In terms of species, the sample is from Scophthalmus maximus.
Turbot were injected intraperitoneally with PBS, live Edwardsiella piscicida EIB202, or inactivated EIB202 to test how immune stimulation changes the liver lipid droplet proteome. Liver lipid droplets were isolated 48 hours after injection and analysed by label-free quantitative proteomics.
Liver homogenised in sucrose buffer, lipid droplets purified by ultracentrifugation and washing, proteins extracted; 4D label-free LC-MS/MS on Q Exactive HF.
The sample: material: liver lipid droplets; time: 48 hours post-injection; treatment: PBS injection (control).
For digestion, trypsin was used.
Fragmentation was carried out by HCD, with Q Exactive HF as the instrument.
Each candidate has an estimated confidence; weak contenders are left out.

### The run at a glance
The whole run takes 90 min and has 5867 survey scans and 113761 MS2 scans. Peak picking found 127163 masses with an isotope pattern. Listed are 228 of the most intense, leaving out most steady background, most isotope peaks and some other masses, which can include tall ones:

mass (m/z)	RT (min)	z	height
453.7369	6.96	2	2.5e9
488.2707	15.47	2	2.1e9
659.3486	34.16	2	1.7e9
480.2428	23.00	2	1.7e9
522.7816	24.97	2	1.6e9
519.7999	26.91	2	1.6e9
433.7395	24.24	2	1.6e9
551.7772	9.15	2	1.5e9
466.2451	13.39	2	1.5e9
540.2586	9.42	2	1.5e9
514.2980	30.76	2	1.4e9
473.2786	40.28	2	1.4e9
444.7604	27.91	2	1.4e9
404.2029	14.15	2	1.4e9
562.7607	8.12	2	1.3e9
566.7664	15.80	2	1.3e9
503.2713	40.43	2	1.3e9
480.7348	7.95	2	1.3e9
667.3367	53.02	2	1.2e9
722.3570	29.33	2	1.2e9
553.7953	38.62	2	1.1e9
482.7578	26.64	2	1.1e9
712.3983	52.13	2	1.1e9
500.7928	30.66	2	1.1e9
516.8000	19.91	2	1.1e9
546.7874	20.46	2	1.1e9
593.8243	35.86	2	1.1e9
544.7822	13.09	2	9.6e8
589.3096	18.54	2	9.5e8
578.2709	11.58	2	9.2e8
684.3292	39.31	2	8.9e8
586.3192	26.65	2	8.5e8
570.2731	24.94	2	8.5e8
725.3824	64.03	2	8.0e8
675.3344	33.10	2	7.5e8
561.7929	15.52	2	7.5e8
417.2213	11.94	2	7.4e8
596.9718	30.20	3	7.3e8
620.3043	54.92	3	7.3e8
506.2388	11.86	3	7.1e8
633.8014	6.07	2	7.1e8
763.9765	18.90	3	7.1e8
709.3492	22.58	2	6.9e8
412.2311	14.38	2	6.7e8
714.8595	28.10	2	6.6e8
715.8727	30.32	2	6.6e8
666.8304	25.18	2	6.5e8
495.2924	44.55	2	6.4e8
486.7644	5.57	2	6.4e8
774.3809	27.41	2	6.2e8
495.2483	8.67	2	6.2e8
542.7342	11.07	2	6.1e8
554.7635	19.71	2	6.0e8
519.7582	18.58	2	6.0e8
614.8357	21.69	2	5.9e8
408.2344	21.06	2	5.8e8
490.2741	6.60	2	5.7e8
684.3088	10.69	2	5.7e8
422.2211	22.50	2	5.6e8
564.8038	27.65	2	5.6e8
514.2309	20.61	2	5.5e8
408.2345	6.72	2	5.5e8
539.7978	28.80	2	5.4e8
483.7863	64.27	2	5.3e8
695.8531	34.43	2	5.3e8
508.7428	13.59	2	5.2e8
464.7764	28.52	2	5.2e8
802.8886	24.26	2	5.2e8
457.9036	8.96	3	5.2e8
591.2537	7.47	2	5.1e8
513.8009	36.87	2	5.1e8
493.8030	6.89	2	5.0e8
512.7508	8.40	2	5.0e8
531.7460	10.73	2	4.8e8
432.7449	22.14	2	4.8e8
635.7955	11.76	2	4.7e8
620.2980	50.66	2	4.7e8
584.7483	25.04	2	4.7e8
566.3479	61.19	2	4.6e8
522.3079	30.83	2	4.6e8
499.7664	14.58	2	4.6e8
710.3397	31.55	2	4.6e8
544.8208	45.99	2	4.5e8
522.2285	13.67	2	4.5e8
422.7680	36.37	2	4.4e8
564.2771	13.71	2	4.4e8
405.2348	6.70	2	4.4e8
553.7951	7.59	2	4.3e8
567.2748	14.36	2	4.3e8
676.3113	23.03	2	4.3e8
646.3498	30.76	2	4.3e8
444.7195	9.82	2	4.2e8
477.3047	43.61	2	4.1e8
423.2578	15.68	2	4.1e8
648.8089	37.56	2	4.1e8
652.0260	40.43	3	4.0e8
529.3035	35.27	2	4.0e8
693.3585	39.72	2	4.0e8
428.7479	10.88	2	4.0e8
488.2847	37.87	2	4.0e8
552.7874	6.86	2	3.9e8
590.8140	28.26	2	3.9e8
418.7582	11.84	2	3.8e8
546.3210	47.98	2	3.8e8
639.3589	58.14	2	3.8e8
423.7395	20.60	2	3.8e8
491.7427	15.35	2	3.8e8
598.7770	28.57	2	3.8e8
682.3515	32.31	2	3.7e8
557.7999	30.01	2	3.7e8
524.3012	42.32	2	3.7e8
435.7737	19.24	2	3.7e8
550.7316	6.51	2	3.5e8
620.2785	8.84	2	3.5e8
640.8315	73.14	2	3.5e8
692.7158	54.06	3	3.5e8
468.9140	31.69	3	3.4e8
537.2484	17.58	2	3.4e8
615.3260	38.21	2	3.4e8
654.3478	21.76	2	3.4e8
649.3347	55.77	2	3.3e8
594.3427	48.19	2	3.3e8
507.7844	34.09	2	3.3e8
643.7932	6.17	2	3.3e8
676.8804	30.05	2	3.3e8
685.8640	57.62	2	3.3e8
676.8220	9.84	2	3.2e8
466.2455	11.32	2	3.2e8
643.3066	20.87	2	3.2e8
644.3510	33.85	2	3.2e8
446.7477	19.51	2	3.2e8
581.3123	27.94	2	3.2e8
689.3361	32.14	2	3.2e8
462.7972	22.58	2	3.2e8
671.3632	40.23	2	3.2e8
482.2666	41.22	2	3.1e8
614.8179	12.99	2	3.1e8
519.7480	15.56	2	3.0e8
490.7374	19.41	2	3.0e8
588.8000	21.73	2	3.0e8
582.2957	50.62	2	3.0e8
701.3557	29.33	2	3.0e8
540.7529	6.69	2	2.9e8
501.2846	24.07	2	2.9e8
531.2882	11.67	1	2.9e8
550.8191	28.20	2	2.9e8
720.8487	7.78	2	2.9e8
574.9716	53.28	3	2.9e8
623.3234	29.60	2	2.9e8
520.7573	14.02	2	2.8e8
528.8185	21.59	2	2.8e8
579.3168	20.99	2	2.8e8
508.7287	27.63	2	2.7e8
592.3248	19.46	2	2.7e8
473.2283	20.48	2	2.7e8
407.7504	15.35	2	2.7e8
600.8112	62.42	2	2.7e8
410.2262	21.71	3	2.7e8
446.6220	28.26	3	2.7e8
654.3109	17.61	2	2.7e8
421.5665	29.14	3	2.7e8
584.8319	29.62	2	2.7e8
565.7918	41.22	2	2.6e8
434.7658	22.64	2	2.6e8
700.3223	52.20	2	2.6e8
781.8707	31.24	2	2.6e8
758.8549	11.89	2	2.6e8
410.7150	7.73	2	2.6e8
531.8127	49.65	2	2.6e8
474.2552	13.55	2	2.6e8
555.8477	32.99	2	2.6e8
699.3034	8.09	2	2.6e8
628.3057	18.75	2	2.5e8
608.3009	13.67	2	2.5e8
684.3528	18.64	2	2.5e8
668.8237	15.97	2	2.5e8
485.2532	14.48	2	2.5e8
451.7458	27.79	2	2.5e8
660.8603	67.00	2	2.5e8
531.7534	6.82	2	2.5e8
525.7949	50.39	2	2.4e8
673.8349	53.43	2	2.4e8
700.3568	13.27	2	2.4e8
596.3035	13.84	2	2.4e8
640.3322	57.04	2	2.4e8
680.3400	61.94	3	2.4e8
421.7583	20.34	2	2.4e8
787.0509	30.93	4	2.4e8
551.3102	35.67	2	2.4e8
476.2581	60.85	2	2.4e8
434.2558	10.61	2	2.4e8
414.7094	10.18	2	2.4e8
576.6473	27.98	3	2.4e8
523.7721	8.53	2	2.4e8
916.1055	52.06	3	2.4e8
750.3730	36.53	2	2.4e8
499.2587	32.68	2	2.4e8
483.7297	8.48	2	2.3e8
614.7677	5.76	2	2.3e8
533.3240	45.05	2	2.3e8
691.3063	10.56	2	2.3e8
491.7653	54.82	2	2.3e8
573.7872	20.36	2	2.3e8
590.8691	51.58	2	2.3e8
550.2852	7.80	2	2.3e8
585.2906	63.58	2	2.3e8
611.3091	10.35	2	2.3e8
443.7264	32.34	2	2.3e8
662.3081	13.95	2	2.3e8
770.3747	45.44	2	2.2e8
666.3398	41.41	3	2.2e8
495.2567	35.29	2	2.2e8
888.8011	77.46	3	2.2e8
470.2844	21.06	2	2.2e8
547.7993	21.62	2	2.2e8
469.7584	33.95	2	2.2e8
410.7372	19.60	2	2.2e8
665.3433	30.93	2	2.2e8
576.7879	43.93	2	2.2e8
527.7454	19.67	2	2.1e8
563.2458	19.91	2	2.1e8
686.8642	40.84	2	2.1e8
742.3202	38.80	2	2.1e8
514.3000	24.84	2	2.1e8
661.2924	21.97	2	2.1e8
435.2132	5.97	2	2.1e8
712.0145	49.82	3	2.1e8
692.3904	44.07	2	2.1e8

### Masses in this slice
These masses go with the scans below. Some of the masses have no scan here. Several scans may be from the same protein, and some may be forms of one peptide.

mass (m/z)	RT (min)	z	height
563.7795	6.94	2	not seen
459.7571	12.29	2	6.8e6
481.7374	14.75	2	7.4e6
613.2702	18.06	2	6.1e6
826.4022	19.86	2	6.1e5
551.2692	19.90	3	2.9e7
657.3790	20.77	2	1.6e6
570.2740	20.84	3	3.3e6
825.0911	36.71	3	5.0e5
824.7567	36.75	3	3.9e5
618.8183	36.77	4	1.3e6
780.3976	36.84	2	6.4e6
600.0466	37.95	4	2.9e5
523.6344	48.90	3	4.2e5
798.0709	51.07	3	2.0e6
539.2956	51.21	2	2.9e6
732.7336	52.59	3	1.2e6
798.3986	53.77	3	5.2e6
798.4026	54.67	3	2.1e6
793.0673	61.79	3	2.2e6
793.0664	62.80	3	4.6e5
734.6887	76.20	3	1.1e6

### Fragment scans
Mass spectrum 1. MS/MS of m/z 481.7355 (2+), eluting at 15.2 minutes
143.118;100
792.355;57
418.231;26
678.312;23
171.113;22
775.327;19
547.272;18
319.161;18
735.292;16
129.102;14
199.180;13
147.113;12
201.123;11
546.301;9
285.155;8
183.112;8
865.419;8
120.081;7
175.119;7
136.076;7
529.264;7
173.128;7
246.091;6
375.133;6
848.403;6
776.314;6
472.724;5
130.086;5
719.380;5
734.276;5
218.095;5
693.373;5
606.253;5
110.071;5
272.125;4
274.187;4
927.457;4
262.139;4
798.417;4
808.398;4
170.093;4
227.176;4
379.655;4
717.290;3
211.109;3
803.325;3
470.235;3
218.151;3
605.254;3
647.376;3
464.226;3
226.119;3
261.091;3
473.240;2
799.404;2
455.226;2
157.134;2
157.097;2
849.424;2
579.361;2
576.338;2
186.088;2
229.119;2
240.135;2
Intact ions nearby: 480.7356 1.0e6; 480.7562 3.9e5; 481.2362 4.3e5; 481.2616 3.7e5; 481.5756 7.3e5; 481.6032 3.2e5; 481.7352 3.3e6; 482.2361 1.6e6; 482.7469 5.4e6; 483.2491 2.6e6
Peaks accounted for:
ion	m/z
y1	147.113
y2	262.139
y3	319.161
y4	418.231
y5	547.272
y6	678.312
y7	792.355
b2	171.113
b3	285.155
y1-H2O	129.102
y1-NH3	130.086
y5-H2O	529.264
y7-NH3	775.327
a2	143.118
precursor-H2O++	472.724
int(VG)	157.097
int(EV-CO)	201.123
int(EV-H2O)	211.109
int(NM-CO)	218.095
int(EV)	229.119
int(NM)	246.091
int(ME)	261.091
int(VGD)	272.125
int(NME)	375.133
Best candidate: GLNMEVGDK (confidence 99%)
From: ferroxidase (SMAX5B_022299, A0A2U9C202)

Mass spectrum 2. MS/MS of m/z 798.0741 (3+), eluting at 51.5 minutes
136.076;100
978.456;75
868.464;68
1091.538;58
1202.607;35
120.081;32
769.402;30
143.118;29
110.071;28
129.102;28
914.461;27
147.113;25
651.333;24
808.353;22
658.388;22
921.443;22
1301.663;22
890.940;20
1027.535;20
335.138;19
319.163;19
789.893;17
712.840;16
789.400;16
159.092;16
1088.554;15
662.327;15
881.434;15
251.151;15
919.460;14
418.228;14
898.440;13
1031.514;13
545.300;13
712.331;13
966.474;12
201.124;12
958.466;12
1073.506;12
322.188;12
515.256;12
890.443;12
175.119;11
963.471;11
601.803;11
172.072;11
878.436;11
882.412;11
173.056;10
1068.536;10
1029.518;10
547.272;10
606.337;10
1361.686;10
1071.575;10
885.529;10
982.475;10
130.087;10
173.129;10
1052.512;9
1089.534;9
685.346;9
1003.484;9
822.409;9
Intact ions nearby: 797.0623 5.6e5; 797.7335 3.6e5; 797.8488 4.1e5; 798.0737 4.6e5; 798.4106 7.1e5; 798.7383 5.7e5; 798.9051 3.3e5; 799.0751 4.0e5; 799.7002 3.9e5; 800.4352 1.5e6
Compared with scan 1, the neutral mass is about 1429.74 Da heavier. The peaks in common include scan 1's y1, y3, y4 and y5.
Peaks accounted for:
ion	m/z
y1	147.113
y3	319.163
y4	418.228
y5	547.272
y7	808.353
y8	921.443
y9	978.456
y10	1091.538
y13	1361.686
b2	251.151
b3	322.188
b6	606.337
b7	769.402
b8	868.464
b10	1088.554
b11	1202.607
b11++	601.803
b12	1301.663
b12++	651.333
y1-H2O	129.102
y1-NH3	130.087
b17-H2O++	914.461
int(NG)	172.072
int(GD)	173.056
int(NGY)	335.138
H immonium	110.071
Y immonium	136.076
Best candidate: LHAINGYVYGNVLGLNM(ox)EVGDK (confidence 99%)
From: ferroxidase (SMAX5B_022299, A0A2U9C202)

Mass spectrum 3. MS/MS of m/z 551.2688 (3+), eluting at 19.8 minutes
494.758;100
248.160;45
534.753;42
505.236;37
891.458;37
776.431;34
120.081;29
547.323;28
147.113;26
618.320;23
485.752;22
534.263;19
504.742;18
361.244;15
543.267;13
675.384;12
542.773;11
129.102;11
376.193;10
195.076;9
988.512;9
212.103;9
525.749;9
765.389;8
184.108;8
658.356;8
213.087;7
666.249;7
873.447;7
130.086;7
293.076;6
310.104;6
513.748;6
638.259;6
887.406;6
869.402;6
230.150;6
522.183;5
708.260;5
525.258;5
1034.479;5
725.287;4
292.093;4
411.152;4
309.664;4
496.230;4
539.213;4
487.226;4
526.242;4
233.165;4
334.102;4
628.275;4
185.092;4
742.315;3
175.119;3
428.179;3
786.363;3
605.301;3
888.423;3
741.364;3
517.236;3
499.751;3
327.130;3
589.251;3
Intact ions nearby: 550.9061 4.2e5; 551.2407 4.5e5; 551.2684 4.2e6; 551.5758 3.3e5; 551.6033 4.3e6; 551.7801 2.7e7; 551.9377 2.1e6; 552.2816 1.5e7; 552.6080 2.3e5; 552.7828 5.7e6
Peaks accounted for:
ion	m/z
y1	175.119
y3	376.193
y4	505.236
y5	618.320
y5++	309.664
y6	765.389
b7	786.363
b8	887.406
b9	1034.479
y4-H2O	487.226
b8-H2O	869.402
F immonium	120.081
Best candidate: ANLKDDETFIESNR (confidence 90%)
From: ferroxidase (SMAX5B_022299, A0A2U9C202)
Probably mixed in: NPDTQWITK/2 at m/z 551.78, with y1 147.113, b2 212.103, y2 248.160, b3 327.130, y3 361.244, b4 428.179, y4 547.323, y5 675.384, b6 742.315, y6 776.431, y7 891.458, y8 988.512

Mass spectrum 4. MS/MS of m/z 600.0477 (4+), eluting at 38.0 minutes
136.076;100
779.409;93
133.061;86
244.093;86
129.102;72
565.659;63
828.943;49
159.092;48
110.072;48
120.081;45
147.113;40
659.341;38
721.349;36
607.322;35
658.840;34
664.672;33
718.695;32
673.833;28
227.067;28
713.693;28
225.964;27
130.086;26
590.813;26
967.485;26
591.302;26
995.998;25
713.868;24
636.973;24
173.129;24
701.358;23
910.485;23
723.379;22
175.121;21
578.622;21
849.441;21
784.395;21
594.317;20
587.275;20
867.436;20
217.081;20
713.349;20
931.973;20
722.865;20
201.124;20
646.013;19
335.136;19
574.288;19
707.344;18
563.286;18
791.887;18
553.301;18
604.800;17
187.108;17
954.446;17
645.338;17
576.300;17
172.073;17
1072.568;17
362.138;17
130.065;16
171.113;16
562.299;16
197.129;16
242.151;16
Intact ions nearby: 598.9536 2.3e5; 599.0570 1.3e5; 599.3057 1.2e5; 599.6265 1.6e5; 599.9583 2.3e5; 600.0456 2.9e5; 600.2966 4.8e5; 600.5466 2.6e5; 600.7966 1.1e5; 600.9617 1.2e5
Peaks accounted for:
ion	m/z
y1	147.113
y6	701.358
y11++	658.840
y12++	722.865
y13++	779.409
y14++	828.943
y15++	910.485
y15+++	607.322
y16++	967.485
y16+++	645.338
y17++	995.998
y18+++	718.695
b2	244.093
y1-H2O	129.102
y1-NH3	130.086
y12-H2O++	713.868
b2-NH3	227.067
b12-NH3++	707.344
int(YGN)	335.136
H immonium	110.072
Y immonium	136.076
y11++ isotope	659.341
Best candidate: DQYGNYVIQHVLEHGRPEDK (confidence 99%)
From: Vitellogenin domain-containing protein (pum2, A0A8D3CHC0)

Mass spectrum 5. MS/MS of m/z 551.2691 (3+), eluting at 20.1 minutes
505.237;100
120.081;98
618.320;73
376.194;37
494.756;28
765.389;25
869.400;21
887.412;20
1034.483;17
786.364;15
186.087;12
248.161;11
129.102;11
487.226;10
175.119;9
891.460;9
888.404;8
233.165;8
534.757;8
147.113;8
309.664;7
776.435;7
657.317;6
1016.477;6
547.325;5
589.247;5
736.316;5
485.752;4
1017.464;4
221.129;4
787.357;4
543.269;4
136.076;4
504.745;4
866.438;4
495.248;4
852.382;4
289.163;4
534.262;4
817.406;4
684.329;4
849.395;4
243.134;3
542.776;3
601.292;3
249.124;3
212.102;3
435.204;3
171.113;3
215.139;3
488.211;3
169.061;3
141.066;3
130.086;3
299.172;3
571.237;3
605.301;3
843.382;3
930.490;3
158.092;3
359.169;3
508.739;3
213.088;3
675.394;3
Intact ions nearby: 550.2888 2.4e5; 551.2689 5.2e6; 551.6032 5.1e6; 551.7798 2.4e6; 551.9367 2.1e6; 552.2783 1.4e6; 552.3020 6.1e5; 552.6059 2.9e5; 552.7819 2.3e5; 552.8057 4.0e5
The same precursor as scan 3 and at about the same time. The peaks in common include that scan's b8, b9, y1, y3, y4, y5, y5++ and y6.
Peaks accounted for:
ion	m/z
y1	175.119
y2	289.163
y3	376.194
y4	505.237
y5	618.320
y5++	309.664
y6	765.389
y7	866.438
b2	186.087
b3	299.172
b6	657.317
b7	786.364
b8	887.412
b9	1034.483
y3-NH3	359.169
y4-H2O	487.226
y4-NH3	488.211
y5-NH3	601.292
b2-NH3	169.061
b8-H2O	869.400
b8-H2O++	435.204
b9-H2O	1016.477
b9-H2O++	508.739
a2	158.092
int(IE-CO)	215.139
int(TF-CO)	221.129
int(IE)	243.134
int(TF)	249.124
F immonium	120.081
Best candidate: ANLKDDETFIESNR (confidence 99%)
From: ferroxidase (SMAX5B_022299, A0A2U9C202)

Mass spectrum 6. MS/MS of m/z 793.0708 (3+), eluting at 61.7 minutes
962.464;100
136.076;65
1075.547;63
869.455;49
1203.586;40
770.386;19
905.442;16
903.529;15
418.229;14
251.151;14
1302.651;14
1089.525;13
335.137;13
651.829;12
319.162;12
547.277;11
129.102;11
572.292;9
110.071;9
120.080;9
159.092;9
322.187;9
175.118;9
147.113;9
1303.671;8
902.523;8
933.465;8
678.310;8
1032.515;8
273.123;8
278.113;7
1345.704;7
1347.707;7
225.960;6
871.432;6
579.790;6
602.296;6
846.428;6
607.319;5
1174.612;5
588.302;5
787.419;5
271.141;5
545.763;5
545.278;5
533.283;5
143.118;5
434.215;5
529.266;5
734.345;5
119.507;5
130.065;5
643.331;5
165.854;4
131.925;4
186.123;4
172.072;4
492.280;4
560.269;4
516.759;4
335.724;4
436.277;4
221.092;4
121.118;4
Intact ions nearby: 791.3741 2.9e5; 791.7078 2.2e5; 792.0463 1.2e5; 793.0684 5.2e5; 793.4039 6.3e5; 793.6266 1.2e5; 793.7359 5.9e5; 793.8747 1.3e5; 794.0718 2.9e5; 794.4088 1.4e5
Against scan 2, the neutral mass is about 15.01 Da lighter. The peaks in common include scan 2's b2, b3, y1, y3, y4 and y5.
Peaks accounted for:
ion	m/z
y1	147.113
y3	319.162
y4	418.229
y5	547.277
y6	678.310
y8	905.442
y9	962.464
y10	1075.547
y11	1174.612
b2	251.151
b3	322.187
b6	607.319
b7	770.386
b8	869.455
b9	1032.515
b9++	516.759
b10	1089.525
b10++	545.278
b11	1203.586
b11++	602.296
b12	1302.651
b12++	651.829
y1-H2O	129.102
y5-H2O	529.266
int(GN)	172.072
int(GY)	221.092
int(GNV)	271.141
int(YGN)	335.137
H immonium	110.071
Y immonium	136.076
Best candidate: LHAIN(deam)GYVYGNVLGLNMEVGDK (confidence 95%)
From: ferroxidase (SMAX5B_022299, A0A2U9C202)

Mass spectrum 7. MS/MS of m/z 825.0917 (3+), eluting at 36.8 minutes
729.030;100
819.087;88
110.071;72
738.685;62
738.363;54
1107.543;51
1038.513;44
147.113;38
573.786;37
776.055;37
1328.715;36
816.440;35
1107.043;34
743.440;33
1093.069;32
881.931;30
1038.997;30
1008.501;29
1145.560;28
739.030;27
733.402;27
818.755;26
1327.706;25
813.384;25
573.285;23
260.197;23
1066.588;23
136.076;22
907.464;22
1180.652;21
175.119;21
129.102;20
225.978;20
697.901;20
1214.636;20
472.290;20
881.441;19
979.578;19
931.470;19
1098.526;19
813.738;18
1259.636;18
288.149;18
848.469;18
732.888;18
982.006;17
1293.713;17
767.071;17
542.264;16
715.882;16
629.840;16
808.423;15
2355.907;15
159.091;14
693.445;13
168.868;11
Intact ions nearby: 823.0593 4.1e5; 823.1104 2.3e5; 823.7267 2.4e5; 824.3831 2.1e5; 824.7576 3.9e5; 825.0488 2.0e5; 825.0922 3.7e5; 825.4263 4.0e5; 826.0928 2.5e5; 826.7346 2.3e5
Peaks accounted for:
ion	m/z
y1	147.113
y2	260.197
y7	848.469
y8	1008.501
y9	1145.560
y9++	573.285
y10++	629.840
y18++	1093.069
b2	288.149
b10	1214.636
b11	1327.706
b12++	732.888
b14++	881.441
b17++	1038.513
b18++	1107.043
y1-H2O	129.102
b9-H2O++	542.264
b18-NH3++	1098.526
precursor-H2O+++	818.755
precursor-NH3+++	819.087
H immonium	110.071
W immonium	159.091
y9++ isotope	573.786
b18++ isotope	1107.543
b11 isotope	1328.715
Best candidate: MRPQFPGTWLLHC(cam)HVTNHIK as its M+1 isotope (confidence 90%)
From: ferroxidase (SMAX5B_022299, A0A2U9C202)

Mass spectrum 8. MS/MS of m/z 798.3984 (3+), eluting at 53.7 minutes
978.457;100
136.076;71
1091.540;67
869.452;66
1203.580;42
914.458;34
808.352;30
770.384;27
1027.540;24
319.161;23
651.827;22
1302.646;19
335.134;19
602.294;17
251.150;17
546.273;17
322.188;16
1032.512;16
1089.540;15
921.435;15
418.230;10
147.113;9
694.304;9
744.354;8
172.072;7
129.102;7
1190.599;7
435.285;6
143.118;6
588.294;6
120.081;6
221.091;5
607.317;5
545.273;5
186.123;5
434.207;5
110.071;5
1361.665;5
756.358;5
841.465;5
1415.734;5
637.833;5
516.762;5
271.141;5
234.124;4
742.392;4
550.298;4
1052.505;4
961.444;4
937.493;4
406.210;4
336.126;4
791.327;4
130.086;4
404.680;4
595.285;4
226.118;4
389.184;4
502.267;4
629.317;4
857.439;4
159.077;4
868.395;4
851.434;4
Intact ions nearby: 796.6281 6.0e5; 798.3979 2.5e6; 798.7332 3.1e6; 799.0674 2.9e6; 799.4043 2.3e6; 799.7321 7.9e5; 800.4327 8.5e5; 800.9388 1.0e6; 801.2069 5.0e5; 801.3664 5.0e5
Relative to scan 2, this peptide measures about 0.97 Da heavier. Shared peaks include scan 2's y1, y3, y4, y7, y8, y9, y10 and y13. Shifted by that mass: scan 2's b6 to 607.317, b7 to 770.384, b8 to 869.452, b10 to 1089.540, b11 to 1203.580.
Peaks accounted for:
ion	m/z
y1	147.113
y3	319.161
y4	418.230
y6	694.304
y7	808.352
y7++	404.680
y8	921.435
y9	978.457
y10	1091.540
y10++	546.273
y11	1190.599
y13	1361.665
b2	251.150
b3	322.188
b5	550.298
b6	607.317
b7	770.384
b8	869.452
b9	1032.512
b9++	516.762
b10	1089.540
b10++	545.273
b11	1203.580
b11++	602.294
b12	1302.646
b12++	651.827
b13	1415.734
y1-H2O	129.102
y1-NH3	130.086
y7-CH4SO	744.354
y7-NH3	791.327
y8-CH4SO	857.439
y9-CH4SO	914.458
y10-CH4SO	1027.540
b8-H2O	851.434
a7	742.392
int(GN)	172.072
int(GY)	221.091
int(GNV)	271.141
int(YGN)	335.134
int(VYGN)	434.207
H immonium	110.071
Y immonium	136.076
Best candidate: LHAIN(deam)GYVYGNVLGLNM(ox)EVGDK (confidence 98%)
From: ferroxidase (SMAX5B_022299, A0A2U9C202)

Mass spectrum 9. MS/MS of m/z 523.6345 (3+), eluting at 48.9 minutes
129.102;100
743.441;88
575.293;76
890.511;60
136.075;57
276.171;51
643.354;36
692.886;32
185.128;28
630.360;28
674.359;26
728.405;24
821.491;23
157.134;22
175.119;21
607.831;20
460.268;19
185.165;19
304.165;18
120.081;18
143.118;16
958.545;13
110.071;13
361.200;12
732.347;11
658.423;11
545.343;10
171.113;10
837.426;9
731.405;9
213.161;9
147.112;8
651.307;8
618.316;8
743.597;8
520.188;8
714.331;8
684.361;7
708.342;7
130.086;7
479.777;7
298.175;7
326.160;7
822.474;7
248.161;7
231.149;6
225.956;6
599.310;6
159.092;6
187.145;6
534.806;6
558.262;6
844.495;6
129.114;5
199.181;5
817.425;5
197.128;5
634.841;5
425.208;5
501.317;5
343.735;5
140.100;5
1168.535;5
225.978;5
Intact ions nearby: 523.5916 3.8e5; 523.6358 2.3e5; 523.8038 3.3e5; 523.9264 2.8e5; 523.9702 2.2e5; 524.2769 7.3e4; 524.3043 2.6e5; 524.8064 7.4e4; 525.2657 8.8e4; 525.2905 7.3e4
Peaks accounted for:
ion	m/z
y1	175.119
y5	545.343
y6	658.423
y7	821.491
y8	958.545
y8++	479.777
y11++	607.831
y12++	643.354
y13++	692.886
y14++	728.405
b2	185.128
y9-H2O++	534.806
y12-NH3++	634.841
a2	157.134
H immonium	110.071
R immonium	129.114
Y immonium	136.075
Best candidate: IAVAGAQHYLSAVLR (confidence 99%)
From: Phosphofurin acidic cluster sorting protein 2 (pacs2, A0A8D3CU91)
Probably mixed in: VLTSDTDYVDVWR/3 at m/z 523.59, with b2 213.161, y2 361.200, y3 460.268, y4 575.293, y5 674.359, y6 837.426

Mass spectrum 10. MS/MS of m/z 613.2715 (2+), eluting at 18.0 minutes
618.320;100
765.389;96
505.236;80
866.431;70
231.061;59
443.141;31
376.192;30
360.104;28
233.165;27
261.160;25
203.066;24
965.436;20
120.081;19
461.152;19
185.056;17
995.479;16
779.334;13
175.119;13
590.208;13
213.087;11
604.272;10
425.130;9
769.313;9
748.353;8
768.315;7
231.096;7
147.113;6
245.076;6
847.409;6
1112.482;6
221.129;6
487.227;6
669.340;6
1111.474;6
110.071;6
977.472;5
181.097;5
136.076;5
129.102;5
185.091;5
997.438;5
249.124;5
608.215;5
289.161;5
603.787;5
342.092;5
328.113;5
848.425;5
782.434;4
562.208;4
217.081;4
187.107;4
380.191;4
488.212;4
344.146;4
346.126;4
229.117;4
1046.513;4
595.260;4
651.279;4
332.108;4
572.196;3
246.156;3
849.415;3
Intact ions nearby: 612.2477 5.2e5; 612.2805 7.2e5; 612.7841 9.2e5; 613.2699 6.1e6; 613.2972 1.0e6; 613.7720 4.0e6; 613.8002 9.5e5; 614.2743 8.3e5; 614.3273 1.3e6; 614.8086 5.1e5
Against scan 3, this peptide measures about 426.26 Da lighter. Recurring here: scan 3's y1, y3, y4, y5 and y6. Moved by the same mass: scan 3's b7 to 360.104 (b3 here), b8 to 461.152 (b4 here), b9 to 608.215 (b5 here).
Peaks accounted for:
ion	m/z
y1	175.119
y2	289.161
y3	376.192
y4	505.236
y5	618.320
y6	765.389
y7	866.431
y8	995.479
b2	231.061
b3	360.104
b4	461.152
b5	608.215
y4-H2O	487.227
y4-NH3	488.212
y7-H2O	848.425
y7-NH3	849.415
y8-H2O	977.472
b3-H2O	342.092
b4-H2O	443.141
b5-H2O	590.208
a2	203.066
a3	332.108
int(ET-H2O)	213.087
int(ES)	217.081
int(TF-CO)	221.129
int(ET)	231.096
int(FI-CO)	233.165
int(DE)	245.076
int(TF)	249.124
int(FI)	261.160
int(DET-H2O)	328.113
int(DET)	346.126
F immonium	120.081
Best candidate: DDETFIESNR (confidence 99%)
From: ferroxidase (SMAX5B_022299, A0A2U9C202)

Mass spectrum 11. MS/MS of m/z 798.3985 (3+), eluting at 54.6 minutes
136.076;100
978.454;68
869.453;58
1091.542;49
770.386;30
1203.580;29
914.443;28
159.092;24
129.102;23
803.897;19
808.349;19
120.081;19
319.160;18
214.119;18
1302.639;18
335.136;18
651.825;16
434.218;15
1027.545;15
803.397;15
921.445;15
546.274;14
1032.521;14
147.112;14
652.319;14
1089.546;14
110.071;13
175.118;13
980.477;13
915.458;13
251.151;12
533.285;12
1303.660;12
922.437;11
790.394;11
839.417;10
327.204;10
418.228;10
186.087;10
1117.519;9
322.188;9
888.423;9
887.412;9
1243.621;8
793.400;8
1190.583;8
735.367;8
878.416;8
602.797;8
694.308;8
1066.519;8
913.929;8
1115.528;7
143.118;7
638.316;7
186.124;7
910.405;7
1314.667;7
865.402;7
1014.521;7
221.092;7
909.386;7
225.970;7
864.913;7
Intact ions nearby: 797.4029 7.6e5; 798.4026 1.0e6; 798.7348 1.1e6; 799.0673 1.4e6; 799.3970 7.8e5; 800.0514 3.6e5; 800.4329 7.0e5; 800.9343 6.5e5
The same precursor as scan 8. The peaks in common include scan 8's y3, y4, y6, y7, y8, y9, y10 and y10++.
Peaks accounted for:
ion	m/z
y1	147.112
y3	319.160
y4	418.228
y6	694.308
y7	808.349
y8	921.445
y9	978.454
y10	1091.542
y10++	546.274
y17++	922.437
b2	251.151
b3	322.188
b7	770.386
b8	869.453
b9	1032.521
b10	1089.546
b11	1203.580
b12	1302.639
b12++	651.825
b20++	1066.519
y1-H2O	129.102
y10-CH4SO	1027.545
y15-H2O++	803.397
y15-NH3++	803.897
y17-NH3++	913.929
b9-H2O	1014.521
b17-NH3++	915.458
b21-NH3++	1115.528
int(NV-CO)	186.124
int(NV)	214.119
int(GY)	221.092
int(NVL)	327.204
int(YGN)	335.136
H immonium	110.071
Y immonium	136.076
Best candidate: LHAIN(deam)GYVYGNVLGLNM(ox)EVGDK (confidence 95%)
From: ferroxidase (SMAX5B_022299, A0A2U9C202)

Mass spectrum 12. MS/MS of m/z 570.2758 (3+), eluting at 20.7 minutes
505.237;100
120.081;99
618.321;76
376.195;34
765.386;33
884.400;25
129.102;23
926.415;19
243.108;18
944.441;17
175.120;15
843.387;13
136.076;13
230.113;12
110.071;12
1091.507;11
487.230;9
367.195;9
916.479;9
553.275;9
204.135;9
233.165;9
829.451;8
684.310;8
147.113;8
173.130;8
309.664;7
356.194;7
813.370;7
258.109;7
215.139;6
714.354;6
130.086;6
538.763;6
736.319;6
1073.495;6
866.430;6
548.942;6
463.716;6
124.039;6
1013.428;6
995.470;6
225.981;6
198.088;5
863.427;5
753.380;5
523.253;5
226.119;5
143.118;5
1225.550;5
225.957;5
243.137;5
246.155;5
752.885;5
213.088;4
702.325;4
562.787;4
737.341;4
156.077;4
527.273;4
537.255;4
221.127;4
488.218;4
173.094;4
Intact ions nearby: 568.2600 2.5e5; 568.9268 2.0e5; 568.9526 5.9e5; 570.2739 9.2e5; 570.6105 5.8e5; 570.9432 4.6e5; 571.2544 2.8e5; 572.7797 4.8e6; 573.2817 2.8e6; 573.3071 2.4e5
Against scan 5, this peptide measures about 57.02 Da heavier. Recurring here: scan 5's y1, y3, y4, y5, y5++, y6 and y7. Shifted by that mass: that scan's b2 to 243.108, b3 to 356.194, b7 to 843.387, b8 to 944.441, b9 to 1091.507.
Peaks accounted for:
ion	m/z
y1	175.120
y3	376.195
y4	505.237
y5	618.321
y5++	309.664
y6	765.386
y7	866.430
y8	995.470
y10	1225.550
b2	243.108
b3	356.194
b6	714.354
b7	843.387
b8	944.441
b9	1091.507
y4-H2O	487.230
y4-NH3	488.218
b8-H2O	926.415
b8-H2O++	463.716
b9-H2O	1073.495
b9-H2O++	537.255
b12-NH3++	702.325
F immonium	120.081
Best candidate: (cam)-ANLKDDETFIESNR (confidence 70%)
From: ferroxidase (SMAX5B_022299, A0A2U9C202), if the peptide is right

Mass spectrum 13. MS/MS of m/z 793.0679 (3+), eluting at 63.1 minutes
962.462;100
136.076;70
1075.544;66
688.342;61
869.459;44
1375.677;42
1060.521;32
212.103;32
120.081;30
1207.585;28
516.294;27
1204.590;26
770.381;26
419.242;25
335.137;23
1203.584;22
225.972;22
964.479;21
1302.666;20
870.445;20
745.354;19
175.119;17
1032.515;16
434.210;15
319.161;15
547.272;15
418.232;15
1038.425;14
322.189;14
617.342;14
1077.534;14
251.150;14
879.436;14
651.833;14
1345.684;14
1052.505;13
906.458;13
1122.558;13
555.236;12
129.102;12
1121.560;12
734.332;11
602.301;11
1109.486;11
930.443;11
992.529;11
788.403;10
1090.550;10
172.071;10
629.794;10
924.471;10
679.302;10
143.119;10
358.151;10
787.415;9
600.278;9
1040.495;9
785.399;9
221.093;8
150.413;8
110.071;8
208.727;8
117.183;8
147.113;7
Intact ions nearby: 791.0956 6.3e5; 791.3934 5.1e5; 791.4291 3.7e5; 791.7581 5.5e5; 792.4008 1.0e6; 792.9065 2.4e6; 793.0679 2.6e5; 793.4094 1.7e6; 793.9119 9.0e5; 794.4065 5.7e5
Same precursor as scan 6. Recurring here: that scan's b12, b12++, y1, y3, y4, y5, y9 and y10.
Peaks accounted for:
ion	m/z
y1	147.113
y3	319.161
y4	418.232
y5	547.272
y9	962.462
y10	1075.544
y13	1345.684
b2	251.150
b3	322.189
b7	770.381
b8	869.459
b9	1032.515
b11	1203.584
b11++	602.301
b12	1302.666
b12++	651.833
y1-H2O	129.102
int(YGN)	335.137
H immonium	110.071
Y immonium	136.076
b11 isotope	1204.590
Best candidate: LHAIN(deam)GYVYGNVLGLNMEVGDK (confidence 95%)
From: ferroxidase (SMAX5B_022299, A0A2U9C202)

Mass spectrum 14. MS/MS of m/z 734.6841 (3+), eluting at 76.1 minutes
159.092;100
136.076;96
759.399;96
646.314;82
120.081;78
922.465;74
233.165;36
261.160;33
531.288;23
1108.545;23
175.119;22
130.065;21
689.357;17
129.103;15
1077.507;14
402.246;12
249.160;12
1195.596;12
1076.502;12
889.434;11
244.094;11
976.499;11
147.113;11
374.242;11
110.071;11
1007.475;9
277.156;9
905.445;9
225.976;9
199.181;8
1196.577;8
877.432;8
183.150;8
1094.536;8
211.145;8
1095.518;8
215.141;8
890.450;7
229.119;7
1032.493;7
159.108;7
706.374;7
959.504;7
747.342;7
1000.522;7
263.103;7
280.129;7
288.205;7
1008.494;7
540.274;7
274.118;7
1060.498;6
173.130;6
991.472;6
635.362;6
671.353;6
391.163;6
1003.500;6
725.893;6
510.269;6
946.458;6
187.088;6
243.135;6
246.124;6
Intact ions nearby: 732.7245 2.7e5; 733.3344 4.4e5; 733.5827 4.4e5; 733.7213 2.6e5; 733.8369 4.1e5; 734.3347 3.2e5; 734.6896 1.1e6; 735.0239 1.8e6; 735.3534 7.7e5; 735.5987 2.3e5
Peaks accounted for:
ion	m/z
y1	175.119
y2	288.205
y3	402.246
y4	531.288
y5	646.314
y6	759.399
y7	922.465
y8	1108.545
b2	261.160
b3	374.242
b5	635.362
b8	1007.475
y7-NH3	905.445
b9-H2O	1076.502
b9-NH3	1077.507
a2	233.165
int(LD)	229.119
int(NE)	244.094
int(SW-CO)	246.124
int(YL-CO)	249.160
int(SW)	274.118
int(YL)	277.156
int(FNE)	391.163
F immonium	120.081
Y immonium	136.076
W immonium	159.092
Best candidate: FLIFNENESWYLDENIR (confidence 90%)
From: ferroxidase (SMAX5B_022299, A0A2U9C202)

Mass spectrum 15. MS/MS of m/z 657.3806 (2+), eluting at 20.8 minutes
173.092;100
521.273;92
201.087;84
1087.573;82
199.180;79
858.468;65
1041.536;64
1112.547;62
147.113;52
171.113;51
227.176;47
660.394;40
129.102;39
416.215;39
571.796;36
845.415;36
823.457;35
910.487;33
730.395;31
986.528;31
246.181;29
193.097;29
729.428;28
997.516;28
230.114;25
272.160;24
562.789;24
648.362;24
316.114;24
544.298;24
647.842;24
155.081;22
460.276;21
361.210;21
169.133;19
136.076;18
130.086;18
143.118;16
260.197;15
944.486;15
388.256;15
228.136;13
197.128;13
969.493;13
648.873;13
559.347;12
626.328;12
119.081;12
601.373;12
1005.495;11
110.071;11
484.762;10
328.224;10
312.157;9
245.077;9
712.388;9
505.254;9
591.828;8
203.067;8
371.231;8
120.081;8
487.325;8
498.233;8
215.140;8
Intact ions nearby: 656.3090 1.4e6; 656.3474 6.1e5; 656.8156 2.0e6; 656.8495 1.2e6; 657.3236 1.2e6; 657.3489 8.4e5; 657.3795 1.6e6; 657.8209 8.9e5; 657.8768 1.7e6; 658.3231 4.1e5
Peaks accounted for:
ion	m/z
y1	147.113
y2	260.197
y3	388.256
y4	487.325
y5	601.373
y6	729.428
y7	858.468
y8	986.528
y9	1087.573
b2	227.176
b3	328.224
y1-H2O	129.102
y1-NH3	130.086
y3-NH3	371.231
y8-NH3	969.493
y8-H2O++	484.762
y10-H2O++	591.828
a2	199.180
Best candidate: LLTQEQNVQIK (confidence 90%)
From: Vitellogenin domain-containing protein (pum2, A0A8D3CHC0)
Probably mixed in: VATPVDWKPGDK/2 at m/z 656.85, with b2 171.113, b3 272.160, y4 416.215, y7 845.415, y8 944.486, y9 1041.536

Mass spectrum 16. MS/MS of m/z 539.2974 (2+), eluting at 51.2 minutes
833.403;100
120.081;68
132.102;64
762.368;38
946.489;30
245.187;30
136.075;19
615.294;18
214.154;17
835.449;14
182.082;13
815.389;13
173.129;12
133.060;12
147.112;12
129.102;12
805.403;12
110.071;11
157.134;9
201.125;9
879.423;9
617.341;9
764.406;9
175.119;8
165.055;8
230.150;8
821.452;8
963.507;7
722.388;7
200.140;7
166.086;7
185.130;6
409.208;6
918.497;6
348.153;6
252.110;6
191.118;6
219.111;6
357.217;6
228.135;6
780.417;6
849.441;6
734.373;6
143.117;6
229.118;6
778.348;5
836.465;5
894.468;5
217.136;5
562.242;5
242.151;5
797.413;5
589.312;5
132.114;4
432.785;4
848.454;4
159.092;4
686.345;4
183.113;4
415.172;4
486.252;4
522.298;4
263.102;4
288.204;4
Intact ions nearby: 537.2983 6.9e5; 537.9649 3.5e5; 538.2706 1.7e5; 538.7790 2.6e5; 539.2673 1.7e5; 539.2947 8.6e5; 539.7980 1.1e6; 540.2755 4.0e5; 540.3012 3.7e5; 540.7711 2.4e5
Peaks accounted for:
ion	m/z
y1	132.102
y2	245.187
b3	357.217
b4	486.252
b5	615.294
b6	762.368
b7	833.403
b8	946.489
b7-H2O	815.389
a2	230.150
a6	734.373
a7	805.403
a8	918.497
int(AL-CO)	157.134
int(AL)	185.130
int(FA-CO)	191.118
int(EV-CO)	201.125
int(FA)	219.111
int(EV)	229.118
int(EFA)	348.153
F immonium	120.081
Best candidate: KEVEEFALL (confidence 99%)
From: ferroxidase (SMAX5B_022299, A0A2U9C202)

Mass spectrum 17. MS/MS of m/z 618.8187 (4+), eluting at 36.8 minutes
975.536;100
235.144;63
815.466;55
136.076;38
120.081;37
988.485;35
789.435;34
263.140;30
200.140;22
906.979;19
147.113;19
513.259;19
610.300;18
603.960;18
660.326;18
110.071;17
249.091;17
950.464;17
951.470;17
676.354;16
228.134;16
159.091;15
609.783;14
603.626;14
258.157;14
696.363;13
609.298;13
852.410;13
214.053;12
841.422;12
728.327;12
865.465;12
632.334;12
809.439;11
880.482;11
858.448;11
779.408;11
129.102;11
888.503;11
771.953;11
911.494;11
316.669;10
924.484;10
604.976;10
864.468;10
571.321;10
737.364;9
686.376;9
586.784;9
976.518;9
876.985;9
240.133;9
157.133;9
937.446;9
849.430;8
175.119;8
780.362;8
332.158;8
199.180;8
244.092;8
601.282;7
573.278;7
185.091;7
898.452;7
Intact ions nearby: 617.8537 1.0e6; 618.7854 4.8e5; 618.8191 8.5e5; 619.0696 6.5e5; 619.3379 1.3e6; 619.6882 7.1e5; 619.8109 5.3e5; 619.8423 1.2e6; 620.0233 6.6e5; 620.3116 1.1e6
Peaks accounted for:
ion	m/z
y1	147.113
y9++	573.278
y11++	686.376
y12++	779.408
y14++	858.448
y15++	906.979
y15+++	604.976
b4	513.259
b5	660.326
y1-H2O	129.102
y14-H2O++	849.430
y15-NH3++	898.452
a5	632.334
H immonium	110.071
F immonium	120.081
W immonium	159.091
Best candidate: MRPQFPGTWLLHC(cam)HVTNHIK (confidence 90%)
From: ferroxidase (SMAX5B_022299, A0A2U9C202)
Probably mixed in: YVSVITDEIAK/2 at m/z 619.34, with b2 263.140, y6 676.354, y7 789.435, y8 888.503, y9 975.536

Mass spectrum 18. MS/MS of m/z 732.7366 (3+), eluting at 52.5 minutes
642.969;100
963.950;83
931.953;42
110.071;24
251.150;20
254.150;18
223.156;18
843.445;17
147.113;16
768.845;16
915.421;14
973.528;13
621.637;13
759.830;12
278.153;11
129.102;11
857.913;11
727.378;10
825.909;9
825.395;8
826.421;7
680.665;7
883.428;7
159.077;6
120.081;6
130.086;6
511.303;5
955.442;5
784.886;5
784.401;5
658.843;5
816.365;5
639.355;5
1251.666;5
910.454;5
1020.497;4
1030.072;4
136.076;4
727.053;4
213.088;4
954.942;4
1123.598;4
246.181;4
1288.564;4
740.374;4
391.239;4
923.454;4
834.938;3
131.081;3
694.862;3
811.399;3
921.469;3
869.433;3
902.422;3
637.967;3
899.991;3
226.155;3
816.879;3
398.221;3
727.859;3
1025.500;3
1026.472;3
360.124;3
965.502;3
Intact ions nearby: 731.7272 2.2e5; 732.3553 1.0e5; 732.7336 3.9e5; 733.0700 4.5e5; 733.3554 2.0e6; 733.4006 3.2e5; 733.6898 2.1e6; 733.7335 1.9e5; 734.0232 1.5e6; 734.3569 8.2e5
Peaks accounted for:
ion	m/z
y1	147.113
y2	246.181
y10	1123.598
y11	1251.666
y12++	694.862
y15++	843.445
y16++	899.991
y17++	973.528
y18++	1030.072
b2	251.150
b3	398.221
b4	511.303
b11++	658.843
b12++	740.374
y1-H2O	129.102
y1-NH3	130.086
y15-NH3++	834.938
b16-H2O++	910.454
a2	223.156
precursor-NH3+++	727.053
H immonium	110.071
F immonium	120.081
Y immonium	136.076
Best candidate: HLFLPLSHQNEYGISTLVK (confidence 90%)
From: Vitellogenin domain-containing protein (pum2, A0A8D3CHC0)

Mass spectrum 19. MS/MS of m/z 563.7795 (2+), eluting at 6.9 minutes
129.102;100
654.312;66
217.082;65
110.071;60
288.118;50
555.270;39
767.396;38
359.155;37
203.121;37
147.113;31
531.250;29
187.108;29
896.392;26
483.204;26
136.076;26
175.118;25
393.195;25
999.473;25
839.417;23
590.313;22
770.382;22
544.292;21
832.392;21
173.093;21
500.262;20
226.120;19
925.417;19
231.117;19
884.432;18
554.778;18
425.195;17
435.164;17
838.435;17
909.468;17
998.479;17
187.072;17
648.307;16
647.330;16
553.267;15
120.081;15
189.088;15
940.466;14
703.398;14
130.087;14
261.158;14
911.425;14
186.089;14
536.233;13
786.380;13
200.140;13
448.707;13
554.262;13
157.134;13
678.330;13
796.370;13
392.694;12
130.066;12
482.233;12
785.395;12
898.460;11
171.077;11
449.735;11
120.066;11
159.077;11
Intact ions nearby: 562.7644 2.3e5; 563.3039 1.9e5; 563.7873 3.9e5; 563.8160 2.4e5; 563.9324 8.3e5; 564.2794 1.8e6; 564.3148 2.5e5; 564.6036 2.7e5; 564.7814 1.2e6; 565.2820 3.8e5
Peaks accounted for:
ion	m/z
y1	147.113
y4	482.233
y5	553.267
y6	654.312
y7	767.396
y8	838.435
y9	909.468
b2	217.082
b3	288.118
b4	359.155
y1-H2O	129.102
y1-NH3	130.087
y5-NH3	536.233
y6-CH4SO	590.313
y7-CH4SO	703.398
b6-H2O	555.270
a2	189.088
Best candidate: TDAAITATM(ox)SK as its M+1 isotope (confidence 99%)
From: Vitellogenin domain-containing protein (pum2, A0A8D3CHC0)

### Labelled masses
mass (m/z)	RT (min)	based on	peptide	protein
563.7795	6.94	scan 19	TDAAITATM(ox)SK as its M+1 isotope	pum2
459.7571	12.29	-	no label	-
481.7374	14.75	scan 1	GLNMEVGDK	ferroxidase (A0A2U9C202)
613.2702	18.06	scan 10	DDETFIESNR	ferroxidase (A0A2U9C202)
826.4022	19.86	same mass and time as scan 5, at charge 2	ANLKDDETFIESNR	ferroxidase (A0A2U9C202)
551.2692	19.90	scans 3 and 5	ANLKDDETFIESNR	ferroxidase (A0A2U9C202)
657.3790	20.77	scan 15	LLTQEQNVQIK	pum2
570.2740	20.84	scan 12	(cam)-ANLKDDETFIESNR (uncertain)	ferroxidase (A0A2U9C202), if the peptide is right
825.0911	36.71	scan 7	MRPQFPGTWLLHC(cam)HVTNHIK as its M+1 isotope	ferroxidase (A0A2U9C202)
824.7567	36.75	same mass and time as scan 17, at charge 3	MRPQFPGTWLLHC(cam)HVTNHIK	ferroxidase (A0A2U9C202)
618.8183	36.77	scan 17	MRPQFPGTWLLHC(cam)HVTNHIK	ferroxidase (A0A2U9C202)
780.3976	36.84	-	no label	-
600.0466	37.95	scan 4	DQYGNYVIQHVLEHGRPEDK	pum2
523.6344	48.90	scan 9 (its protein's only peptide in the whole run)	IAVAGAQHYLSAVLR	pacs2 (rests on one peptide)
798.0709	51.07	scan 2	LHAINGYVYGNVLGLNM(ox)EVGDK	ferroxidase (A0A2U9C202)
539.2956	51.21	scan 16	KEVEEFALL	ferroxidase (A0A2U9C202)
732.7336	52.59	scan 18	HLFLPLSHQNEYGISTLVK	pum2
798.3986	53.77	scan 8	LHAIN(deam)GYVYGNVLGLNM(ox)EVGDK	ferroxidase (A0A2U9C202)
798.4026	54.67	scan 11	LHAIN(deam)GYVYGNVLGLNM(ox)EVGDK	ferroxidase (A0A2U9C202)
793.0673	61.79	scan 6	LHAIN(deam)GYVYGNVLGLNMEVGDK	ferroxidase (A0A2U9C202)
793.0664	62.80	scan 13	LHAIN(deam)GYVYGNVLGLNMEVGDK	ferroxidase (A0A2U9C202)
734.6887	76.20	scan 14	FLIFNENESWYLDENIR	ferroxidase (A0A2U9C202)

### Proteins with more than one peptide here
- Scans 1, 2, 3, 5, 6, 7, 8, 10, 11, 13, 14, 16 and 17: 7 peptides of ferroxidase (SMAX5B_022299, A0A2U9C202). These scans cover residues 912-937, 945-980 and 1030-1049 of its 1073 residues. Scan 12 may belong here too.
- Scans 4, 15, 18 and 19: 4 peptides of Vitellogenin domain-containing protein (pum2, A0A8D3CHC0). These scans cover residues 249-267, 564-574, 1098-1108 and 4649-4668 of its 4796 residues.